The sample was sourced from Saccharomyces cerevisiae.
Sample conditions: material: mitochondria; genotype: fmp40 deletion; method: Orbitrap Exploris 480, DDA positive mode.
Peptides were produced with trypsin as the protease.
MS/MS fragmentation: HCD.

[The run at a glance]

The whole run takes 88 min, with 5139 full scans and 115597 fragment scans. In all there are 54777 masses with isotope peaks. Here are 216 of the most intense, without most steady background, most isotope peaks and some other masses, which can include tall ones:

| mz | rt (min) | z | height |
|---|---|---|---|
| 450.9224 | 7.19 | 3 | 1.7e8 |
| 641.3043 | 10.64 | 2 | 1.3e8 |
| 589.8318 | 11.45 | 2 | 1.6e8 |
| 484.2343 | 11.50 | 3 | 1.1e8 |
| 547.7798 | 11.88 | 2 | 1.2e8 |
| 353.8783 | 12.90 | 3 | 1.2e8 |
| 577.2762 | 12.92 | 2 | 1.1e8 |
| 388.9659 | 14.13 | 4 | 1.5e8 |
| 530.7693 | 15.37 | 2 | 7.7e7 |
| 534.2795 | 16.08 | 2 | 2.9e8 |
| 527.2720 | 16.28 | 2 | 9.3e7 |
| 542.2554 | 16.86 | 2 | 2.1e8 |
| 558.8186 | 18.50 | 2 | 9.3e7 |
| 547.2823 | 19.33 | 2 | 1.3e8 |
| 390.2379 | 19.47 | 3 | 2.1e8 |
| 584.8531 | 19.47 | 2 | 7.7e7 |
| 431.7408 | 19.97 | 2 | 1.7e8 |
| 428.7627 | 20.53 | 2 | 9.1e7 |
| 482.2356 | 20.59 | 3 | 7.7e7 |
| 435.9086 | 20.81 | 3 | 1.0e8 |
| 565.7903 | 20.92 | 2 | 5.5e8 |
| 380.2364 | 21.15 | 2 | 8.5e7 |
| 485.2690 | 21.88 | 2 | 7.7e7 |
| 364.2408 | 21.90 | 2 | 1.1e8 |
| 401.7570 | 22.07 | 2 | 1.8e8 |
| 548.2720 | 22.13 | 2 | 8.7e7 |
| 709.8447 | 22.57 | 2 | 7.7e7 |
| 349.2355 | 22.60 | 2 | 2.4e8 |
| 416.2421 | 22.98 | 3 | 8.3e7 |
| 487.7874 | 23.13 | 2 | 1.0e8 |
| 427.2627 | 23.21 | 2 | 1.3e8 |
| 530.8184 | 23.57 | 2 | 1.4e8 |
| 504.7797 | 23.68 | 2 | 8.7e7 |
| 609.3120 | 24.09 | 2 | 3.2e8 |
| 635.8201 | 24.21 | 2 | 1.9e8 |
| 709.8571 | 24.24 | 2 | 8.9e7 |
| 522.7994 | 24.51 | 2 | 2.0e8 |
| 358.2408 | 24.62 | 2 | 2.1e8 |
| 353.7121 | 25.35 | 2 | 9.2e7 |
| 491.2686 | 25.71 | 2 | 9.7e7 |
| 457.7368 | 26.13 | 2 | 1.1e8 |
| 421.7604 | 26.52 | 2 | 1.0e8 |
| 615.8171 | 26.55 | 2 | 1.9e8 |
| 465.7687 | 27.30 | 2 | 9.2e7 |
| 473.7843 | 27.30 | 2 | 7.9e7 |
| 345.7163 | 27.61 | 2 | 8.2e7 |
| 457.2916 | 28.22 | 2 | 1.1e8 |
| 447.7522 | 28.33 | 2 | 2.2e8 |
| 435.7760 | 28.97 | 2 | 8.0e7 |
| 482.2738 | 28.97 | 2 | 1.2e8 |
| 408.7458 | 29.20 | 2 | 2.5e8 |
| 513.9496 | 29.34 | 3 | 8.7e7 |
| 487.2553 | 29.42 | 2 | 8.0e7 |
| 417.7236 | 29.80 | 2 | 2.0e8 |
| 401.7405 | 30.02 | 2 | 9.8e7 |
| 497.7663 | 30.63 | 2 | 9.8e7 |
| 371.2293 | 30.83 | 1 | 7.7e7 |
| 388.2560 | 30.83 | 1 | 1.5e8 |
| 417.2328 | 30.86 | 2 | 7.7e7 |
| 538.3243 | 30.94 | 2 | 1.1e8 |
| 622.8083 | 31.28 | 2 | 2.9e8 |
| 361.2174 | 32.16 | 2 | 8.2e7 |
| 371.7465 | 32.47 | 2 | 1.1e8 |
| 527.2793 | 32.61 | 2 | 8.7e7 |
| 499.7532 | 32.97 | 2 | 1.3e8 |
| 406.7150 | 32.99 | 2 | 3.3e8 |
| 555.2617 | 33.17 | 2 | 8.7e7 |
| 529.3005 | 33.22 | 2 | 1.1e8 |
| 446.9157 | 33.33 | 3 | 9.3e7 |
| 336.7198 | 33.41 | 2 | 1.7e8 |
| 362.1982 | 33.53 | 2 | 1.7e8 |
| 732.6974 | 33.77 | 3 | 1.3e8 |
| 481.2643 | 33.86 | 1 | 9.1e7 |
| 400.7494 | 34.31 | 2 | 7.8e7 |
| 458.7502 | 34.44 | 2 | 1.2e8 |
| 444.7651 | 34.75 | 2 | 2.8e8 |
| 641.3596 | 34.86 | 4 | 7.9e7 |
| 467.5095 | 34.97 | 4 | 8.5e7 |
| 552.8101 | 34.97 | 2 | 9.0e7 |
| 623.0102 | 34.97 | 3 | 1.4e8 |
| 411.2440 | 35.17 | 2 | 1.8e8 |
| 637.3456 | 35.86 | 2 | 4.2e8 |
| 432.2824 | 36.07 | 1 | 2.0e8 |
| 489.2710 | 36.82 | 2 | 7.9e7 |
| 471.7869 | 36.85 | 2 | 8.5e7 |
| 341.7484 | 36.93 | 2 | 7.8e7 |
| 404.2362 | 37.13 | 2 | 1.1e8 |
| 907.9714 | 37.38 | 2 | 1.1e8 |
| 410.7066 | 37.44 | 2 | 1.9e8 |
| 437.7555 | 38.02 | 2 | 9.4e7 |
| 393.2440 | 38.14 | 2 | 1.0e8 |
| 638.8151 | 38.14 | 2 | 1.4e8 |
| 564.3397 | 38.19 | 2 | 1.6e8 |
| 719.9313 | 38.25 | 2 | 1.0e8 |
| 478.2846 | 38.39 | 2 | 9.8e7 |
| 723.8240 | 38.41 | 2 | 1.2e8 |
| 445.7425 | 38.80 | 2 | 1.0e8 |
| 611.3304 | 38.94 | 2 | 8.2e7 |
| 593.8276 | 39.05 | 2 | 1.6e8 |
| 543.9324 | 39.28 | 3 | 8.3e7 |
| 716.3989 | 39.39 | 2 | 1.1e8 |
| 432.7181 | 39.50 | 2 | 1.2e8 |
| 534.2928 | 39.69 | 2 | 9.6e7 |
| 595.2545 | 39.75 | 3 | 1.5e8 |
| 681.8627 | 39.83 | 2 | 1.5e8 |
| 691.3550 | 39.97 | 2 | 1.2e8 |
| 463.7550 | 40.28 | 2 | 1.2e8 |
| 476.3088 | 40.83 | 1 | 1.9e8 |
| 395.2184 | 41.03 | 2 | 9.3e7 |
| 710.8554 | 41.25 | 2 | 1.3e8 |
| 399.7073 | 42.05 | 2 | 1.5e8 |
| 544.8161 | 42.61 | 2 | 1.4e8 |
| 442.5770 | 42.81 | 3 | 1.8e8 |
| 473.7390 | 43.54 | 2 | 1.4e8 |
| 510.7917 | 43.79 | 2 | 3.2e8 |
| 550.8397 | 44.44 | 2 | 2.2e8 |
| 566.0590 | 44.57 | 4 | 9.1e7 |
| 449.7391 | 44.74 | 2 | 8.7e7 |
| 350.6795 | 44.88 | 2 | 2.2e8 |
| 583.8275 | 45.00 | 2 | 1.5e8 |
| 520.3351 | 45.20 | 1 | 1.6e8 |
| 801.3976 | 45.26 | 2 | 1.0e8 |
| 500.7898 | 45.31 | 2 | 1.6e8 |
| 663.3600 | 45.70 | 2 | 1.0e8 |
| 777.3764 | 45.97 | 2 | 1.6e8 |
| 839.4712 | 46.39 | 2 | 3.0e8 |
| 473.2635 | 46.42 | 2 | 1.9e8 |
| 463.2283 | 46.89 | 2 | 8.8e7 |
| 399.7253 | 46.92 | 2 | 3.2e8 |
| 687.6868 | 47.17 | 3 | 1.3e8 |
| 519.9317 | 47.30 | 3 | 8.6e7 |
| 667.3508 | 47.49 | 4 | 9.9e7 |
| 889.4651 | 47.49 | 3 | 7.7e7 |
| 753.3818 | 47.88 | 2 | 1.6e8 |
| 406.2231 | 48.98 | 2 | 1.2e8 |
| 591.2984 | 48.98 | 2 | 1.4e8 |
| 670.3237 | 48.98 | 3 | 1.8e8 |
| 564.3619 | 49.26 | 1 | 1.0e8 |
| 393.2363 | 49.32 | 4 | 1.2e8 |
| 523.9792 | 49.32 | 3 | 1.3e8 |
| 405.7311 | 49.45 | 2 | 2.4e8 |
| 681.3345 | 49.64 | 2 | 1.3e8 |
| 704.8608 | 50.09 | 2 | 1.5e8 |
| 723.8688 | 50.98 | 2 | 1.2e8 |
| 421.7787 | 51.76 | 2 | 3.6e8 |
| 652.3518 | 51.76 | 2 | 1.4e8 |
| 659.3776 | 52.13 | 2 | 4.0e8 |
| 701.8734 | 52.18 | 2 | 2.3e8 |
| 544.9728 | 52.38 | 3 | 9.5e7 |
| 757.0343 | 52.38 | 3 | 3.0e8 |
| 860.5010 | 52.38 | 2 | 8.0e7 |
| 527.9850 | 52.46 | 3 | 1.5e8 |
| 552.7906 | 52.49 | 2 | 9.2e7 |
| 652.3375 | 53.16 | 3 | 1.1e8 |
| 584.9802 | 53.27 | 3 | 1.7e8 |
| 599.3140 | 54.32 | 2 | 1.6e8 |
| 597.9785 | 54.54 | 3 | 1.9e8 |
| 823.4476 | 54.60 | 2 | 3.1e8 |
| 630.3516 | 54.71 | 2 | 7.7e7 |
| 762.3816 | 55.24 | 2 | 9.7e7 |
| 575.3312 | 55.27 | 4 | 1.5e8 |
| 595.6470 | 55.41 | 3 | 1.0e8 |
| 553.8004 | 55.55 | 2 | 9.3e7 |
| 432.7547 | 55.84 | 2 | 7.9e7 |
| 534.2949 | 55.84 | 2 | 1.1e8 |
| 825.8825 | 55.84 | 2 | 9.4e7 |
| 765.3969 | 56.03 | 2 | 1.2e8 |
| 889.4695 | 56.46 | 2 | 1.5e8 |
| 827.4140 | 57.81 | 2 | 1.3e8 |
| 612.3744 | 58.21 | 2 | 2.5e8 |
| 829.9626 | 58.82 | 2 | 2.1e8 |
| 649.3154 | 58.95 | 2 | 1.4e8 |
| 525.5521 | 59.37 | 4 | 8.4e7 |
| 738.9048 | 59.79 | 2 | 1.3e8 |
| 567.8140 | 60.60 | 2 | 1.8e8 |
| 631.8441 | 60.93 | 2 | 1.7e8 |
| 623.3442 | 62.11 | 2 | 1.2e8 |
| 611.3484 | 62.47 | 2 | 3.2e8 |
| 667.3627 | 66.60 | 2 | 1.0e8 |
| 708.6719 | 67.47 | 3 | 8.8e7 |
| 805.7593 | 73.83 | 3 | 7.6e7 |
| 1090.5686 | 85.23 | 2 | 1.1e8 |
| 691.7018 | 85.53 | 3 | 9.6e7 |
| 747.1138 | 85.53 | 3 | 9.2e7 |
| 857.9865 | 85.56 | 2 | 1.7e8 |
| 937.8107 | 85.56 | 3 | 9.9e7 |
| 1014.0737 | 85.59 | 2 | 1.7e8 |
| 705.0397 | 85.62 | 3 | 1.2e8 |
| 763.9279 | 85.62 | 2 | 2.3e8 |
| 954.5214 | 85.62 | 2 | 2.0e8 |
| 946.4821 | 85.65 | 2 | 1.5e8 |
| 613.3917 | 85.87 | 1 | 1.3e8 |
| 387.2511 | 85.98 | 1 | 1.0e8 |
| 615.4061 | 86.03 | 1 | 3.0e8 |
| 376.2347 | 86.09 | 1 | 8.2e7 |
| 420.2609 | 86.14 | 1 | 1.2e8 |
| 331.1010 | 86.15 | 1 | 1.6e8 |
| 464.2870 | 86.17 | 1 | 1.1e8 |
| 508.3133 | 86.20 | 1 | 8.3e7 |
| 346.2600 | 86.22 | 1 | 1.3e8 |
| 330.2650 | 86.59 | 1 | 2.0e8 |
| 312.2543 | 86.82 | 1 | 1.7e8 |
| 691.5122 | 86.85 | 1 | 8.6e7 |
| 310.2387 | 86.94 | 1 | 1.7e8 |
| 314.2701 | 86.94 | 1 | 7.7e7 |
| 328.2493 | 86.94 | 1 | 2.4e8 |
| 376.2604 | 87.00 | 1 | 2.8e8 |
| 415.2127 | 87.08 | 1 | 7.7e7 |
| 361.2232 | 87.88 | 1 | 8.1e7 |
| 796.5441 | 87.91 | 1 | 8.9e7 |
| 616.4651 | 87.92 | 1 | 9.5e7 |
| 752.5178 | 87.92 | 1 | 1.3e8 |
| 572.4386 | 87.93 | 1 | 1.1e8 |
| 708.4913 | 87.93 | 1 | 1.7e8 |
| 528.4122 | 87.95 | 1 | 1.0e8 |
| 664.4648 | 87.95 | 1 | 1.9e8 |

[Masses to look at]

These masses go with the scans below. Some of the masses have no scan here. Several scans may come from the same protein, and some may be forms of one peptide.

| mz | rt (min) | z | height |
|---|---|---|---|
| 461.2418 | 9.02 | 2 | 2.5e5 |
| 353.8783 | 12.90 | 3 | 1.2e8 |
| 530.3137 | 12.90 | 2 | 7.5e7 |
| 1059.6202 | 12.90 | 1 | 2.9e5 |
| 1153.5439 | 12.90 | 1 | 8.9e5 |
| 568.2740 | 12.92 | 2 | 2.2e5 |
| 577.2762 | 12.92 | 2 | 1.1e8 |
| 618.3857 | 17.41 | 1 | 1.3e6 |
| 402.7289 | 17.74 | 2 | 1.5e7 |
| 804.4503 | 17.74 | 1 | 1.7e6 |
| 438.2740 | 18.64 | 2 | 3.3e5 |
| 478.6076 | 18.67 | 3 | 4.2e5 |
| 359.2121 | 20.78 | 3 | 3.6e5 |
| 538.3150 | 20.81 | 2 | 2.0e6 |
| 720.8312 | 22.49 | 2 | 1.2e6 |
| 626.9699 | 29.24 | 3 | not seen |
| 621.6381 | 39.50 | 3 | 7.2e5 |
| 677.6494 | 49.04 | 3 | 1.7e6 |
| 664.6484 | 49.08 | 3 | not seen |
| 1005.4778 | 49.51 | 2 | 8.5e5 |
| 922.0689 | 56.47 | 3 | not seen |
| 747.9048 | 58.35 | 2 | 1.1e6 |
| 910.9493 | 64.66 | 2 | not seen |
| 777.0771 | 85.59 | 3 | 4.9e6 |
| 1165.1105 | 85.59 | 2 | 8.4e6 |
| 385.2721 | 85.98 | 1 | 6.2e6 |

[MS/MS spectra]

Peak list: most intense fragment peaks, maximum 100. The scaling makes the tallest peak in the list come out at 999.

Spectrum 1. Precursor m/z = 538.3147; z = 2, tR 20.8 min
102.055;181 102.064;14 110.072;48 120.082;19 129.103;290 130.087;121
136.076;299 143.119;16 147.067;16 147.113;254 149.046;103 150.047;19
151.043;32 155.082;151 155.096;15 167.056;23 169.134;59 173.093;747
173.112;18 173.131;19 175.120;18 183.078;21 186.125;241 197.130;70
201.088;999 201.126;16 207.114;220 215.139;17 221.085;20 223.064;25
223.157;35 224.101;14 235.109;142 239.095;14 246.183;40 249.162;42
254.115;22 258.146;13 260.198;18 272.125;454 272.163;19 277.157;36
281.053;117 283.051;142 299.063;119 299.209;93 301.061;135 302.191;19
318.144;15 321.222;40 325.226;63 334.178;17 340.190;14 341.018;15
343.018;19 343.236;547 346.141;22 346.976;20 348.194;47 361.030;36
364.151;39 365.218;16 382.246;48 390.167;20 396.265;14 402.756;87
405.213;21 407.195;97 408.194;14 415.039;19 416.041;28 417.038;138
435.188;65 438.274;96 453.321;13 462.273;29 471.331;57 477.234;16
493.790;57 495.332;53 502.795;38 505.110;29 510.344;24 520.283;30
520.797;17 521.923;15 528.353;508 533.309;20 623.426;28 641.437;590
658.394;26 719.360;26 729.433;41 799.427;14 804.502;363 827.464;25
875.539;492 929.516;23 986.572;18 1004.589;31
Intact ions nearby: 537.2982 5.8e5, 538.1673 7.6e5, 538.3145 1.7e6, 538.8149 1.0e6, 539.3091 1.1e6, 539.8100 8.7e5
Fragment assignments: 147.113 [y1], 246.183 [y2], 343.236 [y3], 471.331 [y4], 528.353 [y5], 641.437 [y6], 321.222 [y6++], 804.502 [y7], 402.756 [y7++], 875.539 [y8], 438.274 [y8++], 1004.589 [y9], 502.795 [y9++], 201.088 [b2], 272.125 [b3], 435.188 [b4], 929.516 [b9], 129.103 [y1-H2O], 130.087 [y1-NH3], 325.226 [y3-H2O], 453.321 [y4-H2O], 986.572 [y9-H2O], 493.790 [y9-H2O++], 183.078 [b2-H2O], 254.115 [b3-H2O], 173.093 [a2], 407.195 [a4], 169.134 [int(PV-CO)], 186.125 [int(GK)], 197.130 [int(PV)], 207.114 [int(AY-CO)], 235.109 [int(AY)], 249.162 [int(YL-CO)], 277.157 [int(YL)], 299.209 [int(LGK)], 334.178 [int(YLG)], 346.141 [int(EAY-H2O)], 348.194 [int(AYL)], 364.151 [int(EAY)], 382.246 [int(GKPV)], 396.265 [int(LGKP)], 405.213 [int(AYLG)], 462.273 [int(YLGK)], 477.234 [int(EAYL)], 102.055 [immonium E], 136.076 [immonium Y]
Peptide: AEAYLGKPVK
Est. probability: 0.99
From: Import motor subunit, mitochondrial (SSC1, P0CS90)

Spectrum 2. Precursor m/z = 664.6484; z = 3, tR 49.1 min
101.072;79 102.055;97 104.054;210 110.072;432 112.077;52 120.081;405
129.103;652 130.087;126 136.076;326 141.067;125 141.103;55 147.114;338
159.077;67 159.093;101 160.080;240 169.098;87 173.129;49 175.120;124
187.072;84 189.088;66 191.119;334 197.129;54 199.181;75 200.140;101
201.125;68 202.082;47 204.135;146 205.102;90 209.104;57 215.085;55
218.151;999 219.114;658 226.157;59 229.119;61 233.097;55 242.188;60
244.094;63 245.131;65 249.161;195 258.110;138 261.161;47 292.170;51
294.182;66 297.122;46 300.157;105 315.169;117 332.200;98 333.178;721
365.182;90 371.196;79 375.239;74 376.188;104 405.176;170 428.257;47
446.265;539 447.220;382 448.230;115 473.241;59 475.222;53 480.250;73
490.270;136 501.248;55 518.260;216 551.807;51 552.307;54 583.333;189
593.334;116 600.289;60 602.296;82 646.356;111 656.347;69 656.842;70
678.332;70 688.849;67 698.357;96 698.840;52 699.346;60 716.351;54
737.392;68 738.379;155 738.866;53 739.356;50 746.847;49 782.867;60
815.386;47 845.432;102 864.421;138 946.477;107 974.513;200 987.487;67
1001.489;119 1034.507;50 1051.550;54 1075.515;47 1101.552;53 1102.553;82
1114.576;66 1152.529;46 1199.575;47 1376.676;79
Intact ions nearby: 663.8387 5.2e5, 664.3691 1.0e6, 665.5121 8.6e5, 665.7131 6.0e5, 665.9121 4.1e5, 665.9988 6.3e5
Fragment assignments: 147.114 [y1], 204.135 [y2], 333.178 [y3], 480.250 [y4], 737.392 [y6], 1051.550 [y9], 698.840 [y12++], 782.867 [y14++], 187.072 [b2], 129.103 [y1-H2O], 130.087 [y1-NH3], 315.169 [y3-H2O], 297.122 [b3-H2O], 159.077 [a2], 101.072 [immonium Q], 102.055 [immonium E], 120.081 [immonium F], 699.346 [y12++ 13C]
Peptide: ADQLAN[-17.0265]DTENSIKEFEGK
Est. probability: 0.35
Alternatives: ADQLAN[-17.0265]DTENSLKEFEGK (0.35); other (0.30)
From: Import motor subunit, mitochondrial (SSC1, P0CS90) (or a close relative), if the peptide is right

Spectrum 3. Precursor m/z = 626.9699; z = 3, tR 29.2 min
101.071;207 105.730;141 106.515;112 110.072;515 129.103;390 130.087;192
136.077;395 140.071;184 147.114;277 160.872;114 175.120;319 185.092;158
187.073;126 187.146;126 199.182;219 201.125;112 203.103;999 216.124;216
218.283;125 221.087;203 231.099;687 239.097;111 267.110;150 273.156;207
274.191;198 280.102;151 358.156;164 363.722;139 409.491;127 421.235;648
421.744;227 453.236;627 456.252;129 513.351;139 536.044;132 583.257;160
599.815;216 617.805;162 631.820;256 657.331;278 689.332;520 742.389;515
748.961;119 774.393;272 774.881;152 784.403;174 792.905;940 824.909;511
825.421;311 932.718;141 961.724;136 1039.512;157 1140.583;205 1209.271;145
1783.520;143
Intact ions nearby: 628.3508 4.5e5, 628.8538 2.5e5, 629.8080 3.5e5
Fragment assignments: 175.120 [y1], 453.236 [y7++], 631.820 [y10++], 689.332 [y11++], 774.393 [y13++], 824.909 [y14++], 231.099 [b2], 599.815 [y10-CH4SO++], 657.331 [y11-CH4SO++], 742.389 [y13-CH4SO++], 792.905 [y14-CH4SO++], 203.103 [a2], 101.071 [immonium Q]
Peptide: TETGIDLEN[+0.9840]DRM[+15.9949]AIQR
Est. probability: 0.90
From: Import motor subunit, mitochondrial (SSC1, P0CS90)

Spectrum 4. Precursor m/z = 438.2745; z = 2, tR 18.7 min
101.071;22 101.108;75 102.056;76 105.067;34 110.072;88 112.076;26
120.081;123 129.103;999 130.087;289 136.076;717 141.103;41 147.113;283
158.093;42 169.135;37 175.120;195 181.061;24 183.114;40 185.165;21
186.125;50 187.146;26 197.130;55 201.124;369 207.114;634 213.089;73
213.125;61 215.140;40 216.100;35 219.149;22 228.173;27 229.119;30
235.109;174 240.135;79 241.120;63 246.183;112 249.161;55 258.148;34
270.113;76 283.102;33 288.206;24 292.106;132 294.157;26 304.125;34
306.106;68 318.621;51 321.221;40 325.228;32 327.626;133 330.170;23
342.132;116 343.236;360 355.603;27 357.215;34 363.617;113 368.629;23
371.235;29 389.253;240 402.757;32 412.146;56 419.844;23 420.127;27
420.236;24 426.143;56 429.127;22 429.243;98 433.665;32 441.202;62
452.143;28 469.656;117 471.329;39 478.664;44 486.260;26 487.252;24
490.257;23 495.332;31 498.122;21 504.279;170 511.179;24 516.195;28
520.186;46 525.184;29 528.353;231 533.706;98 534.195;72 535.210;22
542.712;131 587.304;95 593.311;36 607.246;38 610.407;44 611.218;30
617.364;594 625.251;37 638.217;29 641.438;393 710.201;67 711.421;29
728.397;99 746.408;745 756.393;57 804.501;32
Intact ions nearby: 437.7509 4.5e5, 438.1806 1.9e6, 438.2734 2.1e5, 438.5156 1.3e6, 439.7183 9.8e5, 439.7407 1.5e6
Relative to scan 1, this peptide measures about 200.08 Da lighter. Recurring here: scan 1's y2, y3, y4, y5, y6, y6++, y7 and y7++. Moved by the same mass: that scan's b4 to 235.109 (b2 here).
Fragment assignments: 147.113 [y1], 246.183 [y2], 343.236 [y3], 471.329 [y4], 528.353 [y5], 641.438 [y6], 321.221 [y6++], 804.501 [y7], 402.757 [y7++], 235.109 [b2], 129.103 [y1-H2O], 130.087 [y1-NH3], 228.173 [y2-H2O], 325.228 [y3-H2O], 711.421 [b7-H2O], 207.114 [a2], 101.108 [immonium K], 136.076 [immonium Y]
Peptide: AYLGKPVK
Est. probability: 0.99
From: Import motor subunit, mitochondrial (SSC1, P0CS90)

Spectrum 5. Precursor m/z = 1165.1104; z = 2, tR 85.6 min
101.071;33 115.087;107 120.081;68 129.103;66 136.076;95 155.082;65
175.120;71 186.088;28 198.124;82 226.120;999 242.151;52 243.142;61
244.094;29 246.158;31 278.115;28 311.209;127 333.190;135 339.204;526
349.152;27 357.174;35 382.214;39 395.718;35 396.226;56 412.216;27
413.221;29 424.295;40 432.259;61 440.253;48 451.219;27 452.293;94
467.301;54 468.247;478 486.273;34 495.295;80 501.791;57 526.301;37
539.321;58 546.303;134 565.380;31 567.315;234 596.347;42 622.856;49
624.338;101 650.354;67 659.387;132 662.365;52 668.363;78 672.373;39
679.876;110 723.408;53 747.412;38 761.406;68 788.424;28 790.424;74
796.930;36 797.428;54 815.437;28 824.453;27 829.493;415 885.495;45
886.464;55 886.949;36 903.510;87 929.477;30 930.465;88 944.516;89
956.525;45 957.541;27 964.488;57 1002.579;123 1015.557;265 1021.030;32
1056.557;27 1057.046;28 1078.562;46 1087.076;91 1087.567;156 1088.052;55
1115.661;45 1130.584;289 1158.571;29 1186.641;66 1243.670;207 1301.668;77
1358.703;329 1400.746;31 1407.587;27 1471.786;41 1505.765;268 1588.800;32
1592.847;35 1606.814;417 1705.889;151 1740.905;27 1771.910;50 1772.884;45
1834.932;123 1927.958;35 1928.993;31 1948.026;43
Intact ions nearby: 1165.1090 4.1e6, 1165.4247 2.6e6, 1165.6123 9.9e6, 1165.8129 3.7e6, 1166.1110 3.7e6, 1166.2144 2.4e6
Fragment assignments: 175.120 [y1], 246.158 [y2], 333.190 [y3], 432.259 [y4], 546.303 [y5], 659.387 [y6], 829.493 [y8], 944.516 [y9], 1015.557 [y10], 1130.584 [y11], 1243.670 [y12], 1358.703 [y13], 1505.765 [y14], 1606.814 [y15], 1705.889 [y16], 1834.932 [y17], 1948.026 [y18], 1087.076 [y20++], 382.214 [b4], 495.295 [b5], 624.338 [b6], 723.408 [b7], 824.453 [b8], 1588.800 [y15-H2O], 1078.562 [y20-NH3++], 129.103 [a2], 467.301 [a5], 596.347 [a6], 244.094 [int(ADG)], 339.204 [int(PQI)], 468.247 [int(PQIE)], 567.315 [int(PQIEV)], 668.363 [int(PQIEVT)], 101.071 [immonium Q], 120.081 [immonium F]
Peptide: GVPQIEVTFDIDADGIINVSAR
Est. probability: 0.99
From: Import motor subunit, mitochondrial (SSC1, P0CS90)

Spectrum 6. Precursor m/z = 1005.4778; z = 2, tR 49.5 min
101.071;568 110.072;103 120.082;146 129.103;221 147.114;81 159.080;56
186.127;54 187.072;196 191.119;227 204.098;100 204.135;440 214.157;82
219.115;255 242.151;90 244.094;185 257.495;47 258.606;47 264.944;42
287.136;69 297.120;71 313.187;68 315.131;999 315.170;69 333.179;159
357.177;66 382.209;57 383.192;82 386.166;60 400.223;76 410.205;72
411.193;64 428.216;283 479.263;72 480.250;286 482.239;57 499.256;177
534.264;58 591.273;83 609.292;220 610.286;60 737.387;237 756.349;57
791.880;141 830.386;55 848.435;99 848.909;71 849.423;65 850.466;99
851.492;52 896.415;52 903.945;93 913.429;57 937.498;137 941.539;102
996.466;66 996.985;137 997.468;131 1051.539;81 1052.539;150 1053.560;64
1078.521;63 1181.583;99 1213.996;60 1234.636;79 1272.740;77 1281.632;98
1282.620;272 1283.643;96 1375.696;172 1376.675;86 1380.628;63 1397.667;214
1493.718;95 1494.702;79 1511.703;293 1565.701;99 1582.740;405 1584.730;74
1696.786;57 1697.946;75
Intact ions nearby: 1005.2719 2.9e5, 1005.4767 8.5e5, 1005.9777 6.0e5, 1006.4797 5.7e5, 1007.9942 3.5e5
Fragment assignments: 147.114 [y1], 204.135 [y2], 333.179 [y3], 480.250 [y4], 609.292 [y5], 737.387 [y6], 850.466 [y7], 937.498 [y8], 1052.539 [y9], 1181.583 [y10], 1282.620 [y11], 1397.667 [y12], 1511.703 [y13], 756.349 [y13++], 1582.740 [y14], 791.880 [y14++], 187.072 [b2], 315.131 [b3], 428.216 [b4], 499.256 [b5], 129.103 [y1-H2O], 186.127 [y2-H2O], 315.170 [y3-H2O], 591.273 [y5-H2O], 1380.628 [y12-NH3], 1565.701 [y14-NH3], 903.945 [y16-NH3++], 297.120 [b3-H2O], 410.205 [b4-H2O], 411.193 [b4-NH3], 830.386 [b15-H2O++], 159.080 [a2], 287.136 [a3], 400.223 [a4], 996.466 [parent-H2O++], 214.157 [int(QL-CO)], 242.151 [int(QL)], 244.094 [int(DQ)], 313.187 [int(QLA)], 357.177 [int(DQL)], 534.264 [int(KEFE)], 101.071 [immonium Q], 120.082 [immonium F]
Peptide: ADQLANDTEN[+0.9840]SIKEFEGK
Est. probability: 0.50
Alternatives: ADQLANDTEN[+0.9840]SLKEFEGK (0.50)
From: Import motor subunit, mitochondrial (SSC1, P0CS90) (or a close relative)

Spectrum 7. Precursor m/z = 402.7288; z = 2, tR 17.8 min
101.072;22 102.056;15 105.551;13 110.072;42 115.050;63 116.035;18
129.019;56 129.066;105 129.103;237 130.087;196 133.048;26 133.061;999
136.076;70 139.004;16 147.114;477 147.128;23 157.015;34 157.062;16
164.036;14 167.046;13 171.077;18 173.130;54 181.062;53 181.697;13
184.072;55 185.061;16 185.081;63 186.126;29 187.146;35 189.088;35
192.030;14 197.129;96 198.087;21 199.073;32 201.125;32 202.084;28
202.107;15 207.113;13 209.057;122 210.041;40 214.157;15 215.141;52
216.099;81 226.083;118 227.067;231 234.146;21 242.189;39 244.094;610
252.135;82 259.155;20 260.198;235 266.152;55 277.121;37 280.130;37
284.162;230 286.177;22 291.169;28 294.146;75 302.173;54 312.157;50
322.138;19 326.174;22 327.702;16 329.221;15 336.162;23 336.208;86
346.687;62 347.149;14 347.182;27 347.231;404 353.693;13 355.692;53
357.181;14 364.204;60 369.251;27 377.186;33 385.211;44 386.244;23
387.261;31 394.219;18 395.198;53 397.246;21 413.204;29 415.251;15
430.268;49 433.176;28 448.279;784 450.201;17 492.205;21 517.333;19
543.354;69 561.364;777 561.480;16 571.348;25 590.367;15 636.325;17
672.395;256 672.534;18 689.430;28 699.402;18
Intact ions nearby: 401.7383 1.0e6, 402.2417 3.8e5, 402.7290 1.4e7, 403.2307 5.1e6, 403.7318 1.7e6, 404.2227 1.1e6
Fragment assignments: 147.114 [y1], 260.198 [y2], 347.231 [y3], 448.279 [y4], 561.364 [y5], 244.094 [b2], 357.181 [b3], 129.103 [y1-H2O], 130.087 [y1-NH3], 242.189 [y2-H2O], 329.221 [y3-H2O], 430.268 [y4-H2O], 543.354 [y5-H2O], 672.395 [y6-NH3], 336.208 [y6-H2O++], 226.083 [b2-H2O], 227.067 [b2-NH3], 216.099 [a2], 394.219 [parent-NH3++], 171.077 [int(TS-H2O)], 173.130 [int(SL-CO)], 187.146 [int(IT-CO)], 189.088 [int(TS)], 197.129 [int(IT-H2O)], 201.125 [int(SL)], 215.141 [int(IT)], 284.162 [int(ITS-H2O)], 302.173 [int(ITS)], 101.072 [immonium Q]
Peptide: DQITSLK
Est. probability: 0.99
From: Import motor subunit, mitochondrial (SSC1, P0CS90)

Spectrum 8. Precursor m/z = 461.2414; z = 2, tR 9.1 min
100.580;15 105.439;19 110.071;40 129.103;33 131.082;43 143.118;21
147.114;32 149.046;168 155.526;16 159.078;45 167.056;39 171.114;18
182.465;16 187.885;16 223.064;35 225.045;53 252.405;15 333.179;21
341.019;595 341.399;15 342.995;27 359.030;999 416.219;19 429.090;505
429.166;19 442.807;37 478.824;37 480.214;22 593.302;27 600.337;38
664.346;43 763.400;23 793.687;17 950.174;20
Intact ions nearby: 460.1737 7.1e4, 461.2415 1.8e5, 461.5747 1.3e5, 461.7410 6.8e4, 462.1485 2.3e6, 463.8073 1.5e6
Fragment assignments: 147.114 [y1], 333.179 [y3], 480.214 [y4], 593.302 [y5], 664.346 [y6], 763.400 [y7], 159.078 [b2], 129.103 [y1-H2O], 416.219 [y4-CH4SO], 600.337 [y6-CH4SO], 131.082 [a2]
Peptide: SAVAIM[+15.9949]EGK
Est. probability: 0.90
From: Import motor subunit, mitochondrial (SSC1, P0CS90) (or a close relative)

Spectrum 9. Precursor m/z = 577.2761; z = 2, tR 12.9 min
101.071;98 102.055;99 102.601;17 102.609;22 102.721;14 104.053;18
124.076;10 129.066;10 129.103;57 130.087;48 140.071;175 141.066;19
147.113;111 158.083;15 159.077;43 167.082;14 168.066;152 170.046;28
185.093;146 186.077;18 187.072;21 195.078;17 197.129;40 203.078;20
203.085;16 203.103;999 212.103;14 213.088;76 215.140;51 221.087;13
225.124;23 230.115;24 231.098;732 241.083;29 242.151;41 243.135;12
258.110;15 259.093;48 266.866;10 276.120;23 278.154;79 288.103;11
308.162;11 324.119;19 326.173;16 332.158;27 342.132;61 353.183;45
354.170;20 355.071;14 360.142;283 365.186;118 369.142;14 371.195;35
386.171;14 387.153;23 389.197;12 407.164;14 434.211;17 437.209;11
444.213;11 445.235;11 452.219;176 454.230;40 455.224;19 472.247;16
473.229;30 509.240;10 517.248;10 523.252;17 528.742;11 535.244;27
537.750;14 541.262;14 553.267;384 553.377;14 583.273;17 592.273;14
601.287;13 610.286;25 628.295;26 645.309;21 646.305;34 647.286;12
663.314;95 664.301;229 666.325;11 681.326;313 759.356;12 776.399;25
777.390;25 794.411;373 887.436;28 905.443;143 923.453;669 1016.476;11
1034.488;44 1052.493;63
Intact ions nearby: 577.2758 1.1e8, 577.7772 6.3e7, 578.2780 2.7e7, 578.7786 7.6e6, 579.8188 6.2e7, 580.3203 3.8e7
Fragment assignments: 147.113 [y1], 278.154 [y2], 365.186 [y3], 452.219 [y4], 553.267 [y5], 681.326 [y6], 794.411 [y7], 923.453 [y8], 1052.493 [y9], 231.098 [b2], 360.142 [b3], 473.229 [b4], 601.287 [b5], 129.103 [y1-H2O], 130.087 [y1-NH3], 434.211 [y4-H2O], 663.314 [y6-H2O], 664.301 [y6-NH3], 332.158 [y6-H2O++], 776.399 [y7-H2O], 777.390 [y7-NH3], 389.197 [y7-NH3++], 905.443 [y8-H2O], 1034.488 [y9-H2O], 213.088 [b2-H2O], 342.132 [b3-H2O], 583.273 [b5-H2O], 203.103 [a2], 212.103 [int(QT-H2O)], 215.140 [int(EL-CO)], 225.124 [int(EL-H2O)], 230.115 [int(QT)], 241.083 [int(EE-H2O)], 242.151 [int(LQ)], 243.135 [int(EL)], 258.110 [int(TSS-H2O)], 259.093 [int(EE)], 276.120 [int(TSS)], 353.183 [int(ELQ-H2O)], 371.195 [int(ELQ)], 407.164 [int(TSSM)], 101.071 [immonium Q], 102.055 [immonium E], 104.053 [immonium M]
Peptide: TEELQTSSMK
Est. probability: 0.99
From: Import motor subunit, mitochondrial (SSC1, P0CS90)

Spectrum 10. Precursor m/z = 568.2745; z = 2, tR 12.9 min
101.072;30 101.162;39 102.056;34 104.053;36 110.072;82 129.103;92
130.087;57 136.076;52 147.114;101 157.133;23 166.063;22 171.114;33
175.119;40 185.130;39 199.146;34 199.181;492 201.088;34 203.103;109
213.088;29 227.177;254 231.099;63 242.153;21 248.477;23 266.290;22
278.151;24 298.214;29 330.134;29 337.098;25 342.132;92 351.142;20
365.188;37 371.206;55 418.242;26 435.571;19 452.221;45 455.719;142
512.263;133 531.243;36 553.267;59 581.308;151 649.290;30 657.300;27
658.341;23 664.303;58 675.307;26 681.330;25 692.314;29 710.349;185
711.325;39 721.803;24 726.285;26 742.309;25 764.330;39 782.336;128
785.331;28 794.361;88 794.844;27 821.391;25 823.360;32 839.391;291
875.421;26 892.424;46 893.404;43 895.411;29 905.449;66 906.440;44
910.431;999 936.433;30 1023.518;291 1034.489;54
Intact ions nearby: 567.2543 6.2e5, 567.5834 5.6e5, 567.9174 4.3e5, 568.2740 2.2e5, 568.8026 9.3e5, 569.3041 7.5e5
Compared with scan 9, this peptide measures about 18.00 Da lighter. Shared peaks include scan 9's b2, y1, y3, y4, y5 and y6. Shifted by that mass: scan 9's b3 to 342.132, y8 to 905.449, y9 to 1034.489.
Fragment assignments: 147.114 [y1], 365.188 [y3], 452.221 [y4], 553.267 [y5], 681.330 [y6], 905.449 [y8], 1034.489 [y9], 231.099 [b2], 342.132 [b3], 129.103 [y1-H2O], 130.087 [y1-NH3], 664.303 [y6-NH3], 213.088 [b2-H2O], 203.103 [a2], 101.072 [immonium Q], 102.056 [immonium E], 104.053 [immonium M]
Peptide: TEE[-18.0106]LQTSSMK
Est. probability: 0.85
Alternatives: other (0.15)
From: Import motor subunit, mitochondrial (SSC1, P0CS90)

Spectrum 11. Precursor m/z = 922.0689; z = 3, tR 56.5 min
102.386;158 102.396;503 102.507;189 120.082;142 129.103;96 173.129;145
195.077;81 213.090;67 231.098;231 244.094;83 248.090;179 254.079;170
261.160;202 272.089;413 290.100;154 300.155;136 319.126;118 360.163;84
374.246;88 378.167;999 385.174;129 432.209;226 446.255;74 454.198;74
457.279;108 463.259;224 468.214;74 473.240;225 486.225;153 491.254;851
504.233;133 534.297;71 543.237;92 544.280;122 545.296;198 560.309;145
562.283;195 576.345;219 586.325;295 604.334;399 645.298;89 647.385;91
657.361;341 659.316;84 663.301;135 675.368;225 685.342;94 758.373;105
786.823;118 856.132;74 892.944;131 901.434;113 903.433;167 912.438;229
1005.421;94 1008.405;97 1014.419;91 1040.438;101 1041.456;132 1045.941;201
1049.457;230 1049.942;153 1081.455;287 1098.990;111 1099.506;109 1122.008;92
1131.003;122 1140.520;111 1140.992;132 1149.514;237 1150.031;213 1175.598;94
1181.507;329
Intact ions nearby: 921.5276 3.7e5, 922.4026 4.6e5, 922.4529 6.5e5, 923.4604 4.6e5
Fragment assignments: 1045.941 [y19++], 1081.455 [y20++], 1131.003 [y21++], 1181.507 [y22++], 290.100 [b3], 504.233 [b5], 129.103 [y1-H2O], 758.373 [y7-CH4SO], 1008.405 [y18-H2O++], 1049.457 [y20-CH4SO++], 1098.990 [y21-CH4SO++], 1149.514 [y22-CH4SO++], 272.089 [b3-H2O], 385.174 [b4-H2O], 486.225 [b5-H2O]
Peptide: DSSITVAGSSGLSENEIEQM[+15.9949]VNDAEK, carrying a calcium ion in place of two protons (+37.947 Da) at an undetermined site
Est. probability: 0.40
Alternatives: other (0.60)
From: Import motor subunit, mitochondrial (SSC1, P0CS90), if the peptide is right

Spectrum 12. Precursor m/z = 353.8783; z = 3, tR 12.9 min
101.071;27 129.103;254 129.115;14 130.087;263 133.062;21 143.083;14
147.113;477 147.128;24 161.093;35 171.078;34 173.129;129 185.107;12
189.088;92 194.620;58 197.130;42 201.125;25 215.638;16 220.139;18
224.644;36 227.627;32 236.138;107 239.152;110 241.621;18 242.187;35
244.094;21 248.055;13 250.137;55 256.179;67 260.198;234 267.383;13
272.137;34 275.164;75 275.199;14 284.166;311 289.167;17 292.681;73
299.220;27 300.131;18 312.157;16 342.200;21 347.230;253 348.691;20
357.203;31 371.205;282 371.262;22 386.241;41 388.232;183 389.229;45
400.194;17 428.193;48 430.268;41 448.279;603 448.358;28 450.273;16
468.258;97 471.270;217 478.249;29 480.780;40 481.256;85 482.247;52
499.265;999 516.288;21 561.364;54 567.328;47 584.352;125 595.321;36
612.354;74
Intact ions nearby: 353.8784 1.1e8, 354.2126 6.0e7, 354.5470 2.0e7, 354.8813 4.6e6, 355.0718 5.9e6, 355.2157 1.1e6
Relative to scan 7, this peptide measures about 255.17 Da heavier. Shared peaks include that scan's y1, y2, y3, y4 and y5. Moved by the same mass: scan 7's b2 to 499.265 (b4 here), b3 to 612.354 (b5 here).
Fragment assignments: 147.113 [y1], 260.198 [y2], 347.230 [y3], 448.279 [y4], 224.644 [y4++], 561.364 [y5], 480.780 [y8++], 256.179 [b2], 371.205 [b3], 499.265 [b4], 250.137 [b4++], 612.354 [b5], 357.203 [b6++], 129.103 [y1-H2O], 130.087 [y1-NH3], 242.187 [y2-H2O], 430.268 [y4-H2O], 215.638 [y4-H2O++], 239.152 [b2-NH3], 481.256 [b4-H2O], 241.621 [b4-NH3++], 595.321 [b5-NH3], 348.691 [b6-NH3++], 471.270 [a4], 584.352 [a5], 161.093 [int(TS-CO)], 171.078 [int(TS-H2O)], 173.129 [int(SL-CO)], 189.088 [int(TS)], 201.125 [int(SL)], 244.094 [int(DQ)], 272.137 [int(RD)], 400.194 [int(RDQ)], 101.071 [immonium Q], 129.115 [immonium R]
Peptide: VRDQITSLK
Est. probability: 0.99
From: Import motor subunit, mitochondrial (SSC1, P0CS90)

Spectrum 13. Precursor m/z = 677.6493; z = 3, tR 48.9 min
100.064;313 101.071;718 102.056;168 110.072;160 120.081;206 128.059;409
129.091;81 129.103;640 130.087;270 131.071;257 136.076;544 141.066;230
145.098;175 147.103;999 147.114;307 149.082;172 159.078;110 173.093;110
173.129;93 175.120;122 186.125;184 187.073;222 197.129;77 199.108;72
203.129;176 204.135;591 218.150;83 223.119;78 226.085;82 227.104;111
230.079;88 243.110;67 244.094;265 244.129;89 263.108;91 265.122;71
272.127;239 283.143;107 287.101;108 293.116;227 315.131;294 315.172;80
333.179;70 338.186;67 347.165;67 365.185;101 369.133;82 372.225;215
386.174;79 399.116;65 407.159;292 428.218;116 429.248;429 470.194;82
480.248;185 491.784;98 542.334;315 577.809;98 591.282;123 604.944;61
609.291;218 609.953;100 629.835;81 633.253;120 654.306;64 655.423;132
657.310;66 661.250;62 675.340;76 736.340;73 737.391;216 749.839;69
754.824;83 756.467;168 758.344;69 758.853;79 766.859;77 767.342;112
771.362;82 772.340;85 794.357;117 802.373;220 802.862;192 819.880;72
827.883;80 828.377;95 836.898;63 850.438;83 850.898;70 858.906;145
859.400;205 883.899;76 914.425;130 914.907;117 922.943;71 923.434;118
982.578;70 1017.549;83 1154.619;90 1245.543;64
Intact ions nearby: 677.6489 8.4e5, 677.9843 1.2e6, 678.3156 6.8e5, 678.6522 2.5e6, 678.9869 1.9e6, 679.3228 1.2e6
Fragment assignments: 147.114 [y1], 204.135 [y2], 333.179 [y3], 480.248 [y4], 609.291 [y5], 737.391 [y6], 766.859 [y13++], 802.373 [y14++], 858.906 [y15++], 922.943 [y16++], 187.073 [b2], 315.131 [b3], 428.218 [b4], 129.103 [y1-H2O], 130.087 [y1-NH3], 186.125 [y2-H2O], 315.172 [y3-H2O], 591.282 [y5-H2O], 758.344 [y13-NH3++], 914.425 [y16-NH3++], 767.342 [b14-H2O++], 159.078 [a2], 101.071 [immonium Q], 102.056 [immonium E], 120.081 [immonium F], 859.400 [y15++ 13C]
Peptide: ADQLANDTENSIKEFEGK + a sodium ion in place of a proton (+21.982 Da) (site open)
Est. probability: 0.45
Alternatives: ADQLANDTENSLKEFEGK, carrying a sodium ion in place of a proton (+21.982 Da) at an undetermined site (0.45)
From: Import motor subunit, mitochondrial (SSC1, P0CS90) (or a close relative)

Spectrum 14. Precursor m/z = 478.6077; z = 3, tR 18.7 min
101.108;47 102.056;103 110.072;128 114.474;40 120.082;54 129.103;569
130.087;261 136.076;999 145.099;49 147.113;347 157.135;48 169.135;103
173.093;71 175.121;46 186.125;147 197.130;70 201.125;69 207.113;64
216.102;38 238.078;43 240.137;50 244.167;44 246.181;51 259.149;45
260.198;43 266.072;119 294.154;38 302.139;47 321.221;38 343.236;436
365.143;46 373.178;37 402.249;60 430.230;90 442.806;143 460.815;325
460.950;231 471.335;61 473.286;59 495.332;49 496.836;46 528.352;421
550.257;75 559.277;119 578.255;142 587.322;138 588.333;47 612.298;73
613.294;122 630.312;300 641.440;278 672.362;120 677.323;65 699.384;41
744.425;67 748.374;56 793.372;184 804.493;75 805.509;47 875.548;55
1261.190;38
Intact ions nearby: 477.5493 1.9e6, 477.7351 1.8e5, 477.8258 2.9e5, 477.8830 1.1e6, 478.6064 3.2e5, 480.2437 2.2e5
Compared with scan 1, the neutral mass is about 358.19 Da heavier. Recurring here: that scan's y2, y3, y4, y5, y6, y6++, y7 and y8. Moved by the same mass: that scan's b2 to 559.277 (b5 here), b3 to 630.312 (b6 here), b4 to 793.372 (b7 here).
Fragment assignments: 147.113 [y1], 246.181 [y2], 343.236 [y3], 471.335 [y4], 528.352 [y5], 641.440 [y6], 321.221 [y6++], 804.493 [y7], 875.548 [y8], 430.230 [b4], 559.277 [b5], 630.312 [b6], 793.372 [b7], 129.103 [y1-H2O], 130.087 [y1-NH3], 240.137 [b2-H2O], 612.298 [b6-H2O], 613.294 [b6-NH3], 101.108 [a1], 145.099 [int(TA-CO)], 169.135 [int(PV-CO)], 173.093 [int(TA)], 186.125 [int(GK)], 197.130 [int(PV)], 102.056 [immonium E], 136.076 [immonium Y]
Peptide: KETAEAYLGKPVK
Est. probability: 0.99
From: Import motor subunit, mitochondrial (SSC1, P0CS90)

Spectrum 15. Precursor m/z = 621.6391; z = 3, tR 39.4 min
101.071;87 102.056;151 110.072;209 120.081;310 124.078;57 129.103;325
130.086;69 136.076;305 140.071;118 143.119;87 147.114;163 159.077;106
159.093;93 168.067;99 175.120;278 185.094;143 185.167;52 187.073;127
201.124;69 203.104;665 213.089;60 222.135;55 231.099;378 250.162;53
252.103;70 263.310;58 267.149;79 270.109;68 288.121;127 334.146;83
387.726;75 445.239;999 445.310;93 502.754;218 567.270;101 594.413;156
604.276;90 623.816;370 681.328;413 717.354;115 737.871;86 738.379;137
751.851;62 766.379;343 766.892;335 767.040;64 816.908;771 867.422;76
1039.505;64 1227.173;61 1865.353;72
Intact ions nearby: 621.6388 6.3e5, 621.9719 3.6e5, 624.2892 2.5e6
Compared with scan 3, the neutral mass is about 15.99 Da lighter. The peaks in common include that scan's b2 and y1. Moved by the same mass, divided by the ion's charge: scan 3's y7++ to 445.239, y10++ to 623.816, y11++ to 681.328, y13++ to 766.379, y14++ to 816.908.
Fragment assignments: 175.120 [y1], 387.726 [y6++], 445.239 [y7++], 502.754 [y8++], 567.270 [y9++], 623.816 [y10++], 681.328 [y11++], 737.871 [y12++], 766.379 [y13++], 816.908 [y14++], 231.099 [b2], 213.089 [b2-H2O], 203.104 [a2], 159.077 [int(TG)], 270.109 [int(ETG-H2O)], 288.121 [int(ETG)], 101.071 [immonium Q], 102.056 [immonium E], 738.379 [y12++ 13C]
Peptide: TETGIDLEN[+0.9840]DRMAIQR
Est. probability: 0.99
From: Import motor subunit, mitochondrial (SSC1, P0CS90)

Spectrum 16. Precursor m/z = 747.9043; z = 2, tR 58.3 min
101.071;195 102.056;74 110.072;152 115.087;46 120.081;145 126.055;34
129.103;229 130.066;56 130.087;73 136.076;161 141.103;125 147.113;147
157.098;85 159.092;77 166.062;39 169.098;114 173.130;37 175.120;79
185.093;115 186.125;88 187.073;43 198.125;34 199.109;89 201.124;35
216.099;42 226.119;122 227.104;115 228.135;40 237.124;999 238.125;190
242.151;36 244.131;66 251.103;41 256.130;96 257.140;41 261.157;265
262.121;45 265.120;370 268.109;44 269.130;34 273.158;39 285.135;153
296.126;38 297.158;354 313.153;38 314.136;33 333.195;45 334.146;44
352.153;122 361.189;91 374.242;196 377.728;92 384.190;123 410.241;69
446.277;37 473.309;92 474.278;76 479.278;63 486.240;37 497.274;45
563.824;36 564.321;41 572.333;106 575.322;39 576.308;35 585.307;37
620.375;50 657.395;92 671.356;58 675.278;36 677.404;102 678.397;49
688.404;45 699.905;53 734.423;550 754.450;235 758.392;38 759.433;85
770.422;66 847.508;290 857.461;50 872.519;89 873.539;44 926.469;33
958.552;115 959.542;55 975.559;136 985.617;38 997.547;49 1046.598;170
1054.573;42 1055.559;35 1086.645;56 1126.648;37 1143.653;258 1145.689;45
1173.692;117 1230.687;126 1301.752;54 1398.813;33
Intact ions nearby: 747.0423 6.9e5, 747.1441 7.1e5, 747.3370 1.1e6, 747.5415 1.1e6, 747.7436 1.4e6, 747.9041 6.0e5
Fragment assignments: 147.113 [y1], 261.157 [y2], 374.242 [y3], 473.309 [y4], 620.375 [y5], 677.404 [y6], 734.423 [y7], 847.508 [y8], 975.559 [y9], 1046.598 [y10], 1143.653 [y11], 572.333 [y11++], 1230.687 [y12], 265.120 [b2], 352.153 [b3], 129.103 [y1-H2O], 130.087 [y1-NH3], 244.131 [y2-NH3], 958.552 [y9-NH3], 1126.648 [y11-NH3], 563.824 [y11-NH3++], 334.146 [b3-H2O], 237.124 [a2], 141.103 [int(PA-CO)], 157.098 [int(SP-CO)], 169.098 [int(PA)], 185.093 [int(SP)], 228.135 [int(LN)], 242.151 [int(QI)], 251.103 [int(YS)], 256.130 [int(SPA)], 262.121 [int(GGF)], 297.158 [int(PAQ)], 361.189 [int(GGFV)], 384.190 [int(SPAQ)], 410.241 [int(PAQI)], 101.071 [immonium Q], 120.081 [immonium F], 136.076 [immonium Y], 564.321 [y11-NH3++ 13C]
Peptide: TYSPAQIGGFVLNK
Est. probability: 0.99
From: Import motor subunit, mitochondrial (SSC1, P0CS90)

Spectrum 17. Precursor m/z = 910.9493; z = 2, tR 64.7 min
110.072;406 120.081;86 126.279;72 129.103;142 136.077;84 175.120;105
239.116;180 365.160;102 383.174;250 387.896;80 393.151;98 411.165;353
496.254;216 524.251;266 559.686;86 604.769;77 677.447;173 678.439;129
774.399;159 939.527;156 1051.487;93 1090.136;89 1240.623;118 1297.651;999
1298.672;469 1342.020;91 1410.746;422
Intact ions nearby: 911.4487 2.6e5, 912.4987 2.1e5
Fragment assignments: 175.120 [y1], 677.447 [y5], 939.527 [y7], 1240.623 [y10], 1297.651 [y11], 1410.746 [y12], 774.399 [y13++], 411.165 [b4], 524.251 [b5], 393.151 [b4-H2O], 496.254 [a5], 239.116 [int(TH)], 110.072 [immonium H], 120.081 [immonium F], 136.077 [immonium Y]
Peptide: GDTHLGGEDFDIYLLR
Est. probability: 0.90
From: Import motor subunit, mitochondrial (SSC1, P0CS90)

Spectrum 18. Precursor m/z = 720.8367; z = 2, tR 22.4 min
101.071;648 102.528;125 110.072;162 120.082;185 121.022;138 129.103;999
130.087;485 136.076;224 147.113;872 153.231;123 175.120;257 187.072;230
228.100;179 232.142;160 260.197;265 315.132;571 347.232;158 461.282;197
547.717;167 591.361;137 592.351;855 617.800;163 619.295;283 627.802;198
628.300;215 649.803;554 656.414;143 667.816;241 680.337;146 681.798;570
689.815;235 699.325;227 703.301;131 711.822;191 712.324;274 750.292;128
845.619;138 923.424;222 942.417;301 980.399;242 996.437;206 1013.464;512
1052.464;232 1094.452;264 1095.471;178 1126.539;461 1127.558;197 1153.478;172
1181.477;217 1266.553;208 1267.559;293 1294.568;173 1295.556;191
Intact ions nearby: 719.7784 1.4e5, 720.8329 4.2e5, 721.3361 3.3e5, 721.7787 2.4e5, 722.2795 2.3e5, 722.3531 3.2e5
Fragment assignments: 147.113 [y1], 260.197 [y2], 347.232 [y3], 461.282 [y4], 942.417 [y8], 1013.464 [y9], 1126.539 [y10], 627.802 [y11++], 187.072 [b2], 315.132 [b3], 980.399 [b9], 1094.452 [b10], 1181.477 [b11], 1294.568 [b12], 129.103 [y1-H2O], 130.087 [y1-NH3], 996.437 [y9-NH3], 619.295 [y11-NH3++], 1153.478 [a11], 711.822 [parent-H2O++], 712.324 [parent-NH3++], 101.071 [immonium Q], 628.300 [y11++ 13C]
Peptide: ADQLANDTENSIK plus a sodium ion in place of a proton (+21.982 Da), site not determined
Est. probability: 0.45
Alternatives: ADQLANDTENSLK + a sodium ion in place of a proton (+21.982 Da) (site open) (0.45)
From: Import motor subunit, mitochondrial (SSC1, P0CS90) (or a close relative)

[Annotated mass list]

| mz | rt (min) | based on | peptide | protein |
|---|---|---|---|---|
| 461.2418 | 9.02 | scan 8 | SAVAIM[+15.9949]EGK | SSC1 (or a close relative) |
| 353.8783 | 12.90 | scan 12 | VRDQITSLK | SSC1 |
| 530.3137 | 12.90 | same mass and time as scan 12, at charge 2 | VRDQITSLK | SSC1 |
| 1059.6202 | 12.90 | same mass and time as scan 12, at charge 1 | VRDQITSLK | SSC1 |
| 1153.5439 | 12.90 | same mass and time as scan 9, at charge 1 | TEELQTSSMK | SSC1 |
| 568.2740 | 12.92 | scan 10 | TEE[-18.0106]LQTSSMK | SSC1 |
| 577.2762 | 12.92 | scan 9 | TEELQTSSMK | SSC1 |
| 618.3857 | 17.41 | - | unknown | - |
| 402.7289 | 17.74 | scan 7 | DQITSLK | SSC1 |
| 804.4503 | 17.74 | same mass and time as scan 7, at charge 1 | DQITSLK | SSC1 |
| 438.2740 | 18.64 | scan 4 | AYLGKPVK | SSC1 |
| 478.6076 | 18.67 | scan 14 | KETAEAYLGKPVK | SSC1 |
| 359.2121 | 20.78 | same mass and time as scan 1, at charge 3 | AEAYLGKPVK | SSC1 |
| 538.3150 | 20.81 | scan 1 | AEAYLGKPVK | SSC1 |
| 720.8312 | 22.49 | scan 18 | ADQLANDTENSIK with a sodium ion in place of a proton (+21.982 Da) (unlocalised) (I or L uncertain) | SSC1 (or a close relative) |
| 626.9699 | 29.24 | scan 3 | TETGIDLEN[+0.9840]DRM[+15.9949]AIQR | SSC1 |
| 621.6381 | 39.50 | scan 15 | TETGIDLEN[+0.9840]DRMAIQR | SSC1 |
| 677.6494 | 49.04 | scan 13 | ADQLANDTENSIKEFEGK plus a sodium ion in place of a proton (+21.982 Da), site not determined (I or L uncertain) | SSC1 (or a close relative) |
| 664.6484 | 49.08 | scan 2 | ADQLAN[-17.0265]DTENSIKEFEGK (only a guess) | SSC1 (or a close relative), if the peptide is right |
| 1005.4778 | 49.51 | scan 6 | ADQLANDTEN[+0.9840]SIKEFEGK (I or L uncertain) | SSC1 (or a close relative) |
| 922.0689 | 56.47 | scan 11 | DSSITVAGSSGLSENEIEQM[+15.9949]VNDAEK, carrying a calcium ion in place of two protons (+37.947 Da) at an undetermined site (only a guess) | SSC1, if the peptide is right |
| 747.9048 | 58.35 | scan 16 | TYSPAQIGGFVLNK | SSC1 |
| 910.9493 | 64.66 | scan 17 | GDTHLGGEDFDIYLLR | SSC1 |
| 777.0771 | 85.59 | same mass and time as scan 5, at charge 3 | GVPQIEVTFDIDADGIINVSAR | SSC1 |
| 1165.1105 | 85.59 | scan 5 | GVPQIEVTFDIDADGIINVSAR | SSC1 |
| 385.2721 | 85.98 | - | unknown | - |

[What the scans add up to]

- Scans 1, 3, 4, 5, 6, 7, 8, 9, 10, 12, 13, 14, 15, 16, 17 and 18: 13 peptides of Import motor subunit, mitochondrial (SSC1, P0CS90). These scans cover residues 42-50, 137-150, 152-164, 246-261, 269-284, 491-512, 562-579, 588-596 and 617-626 of its 654 residues. 3 of the peptides could also come from a close relative. Scans 2 and 11 may belong here too.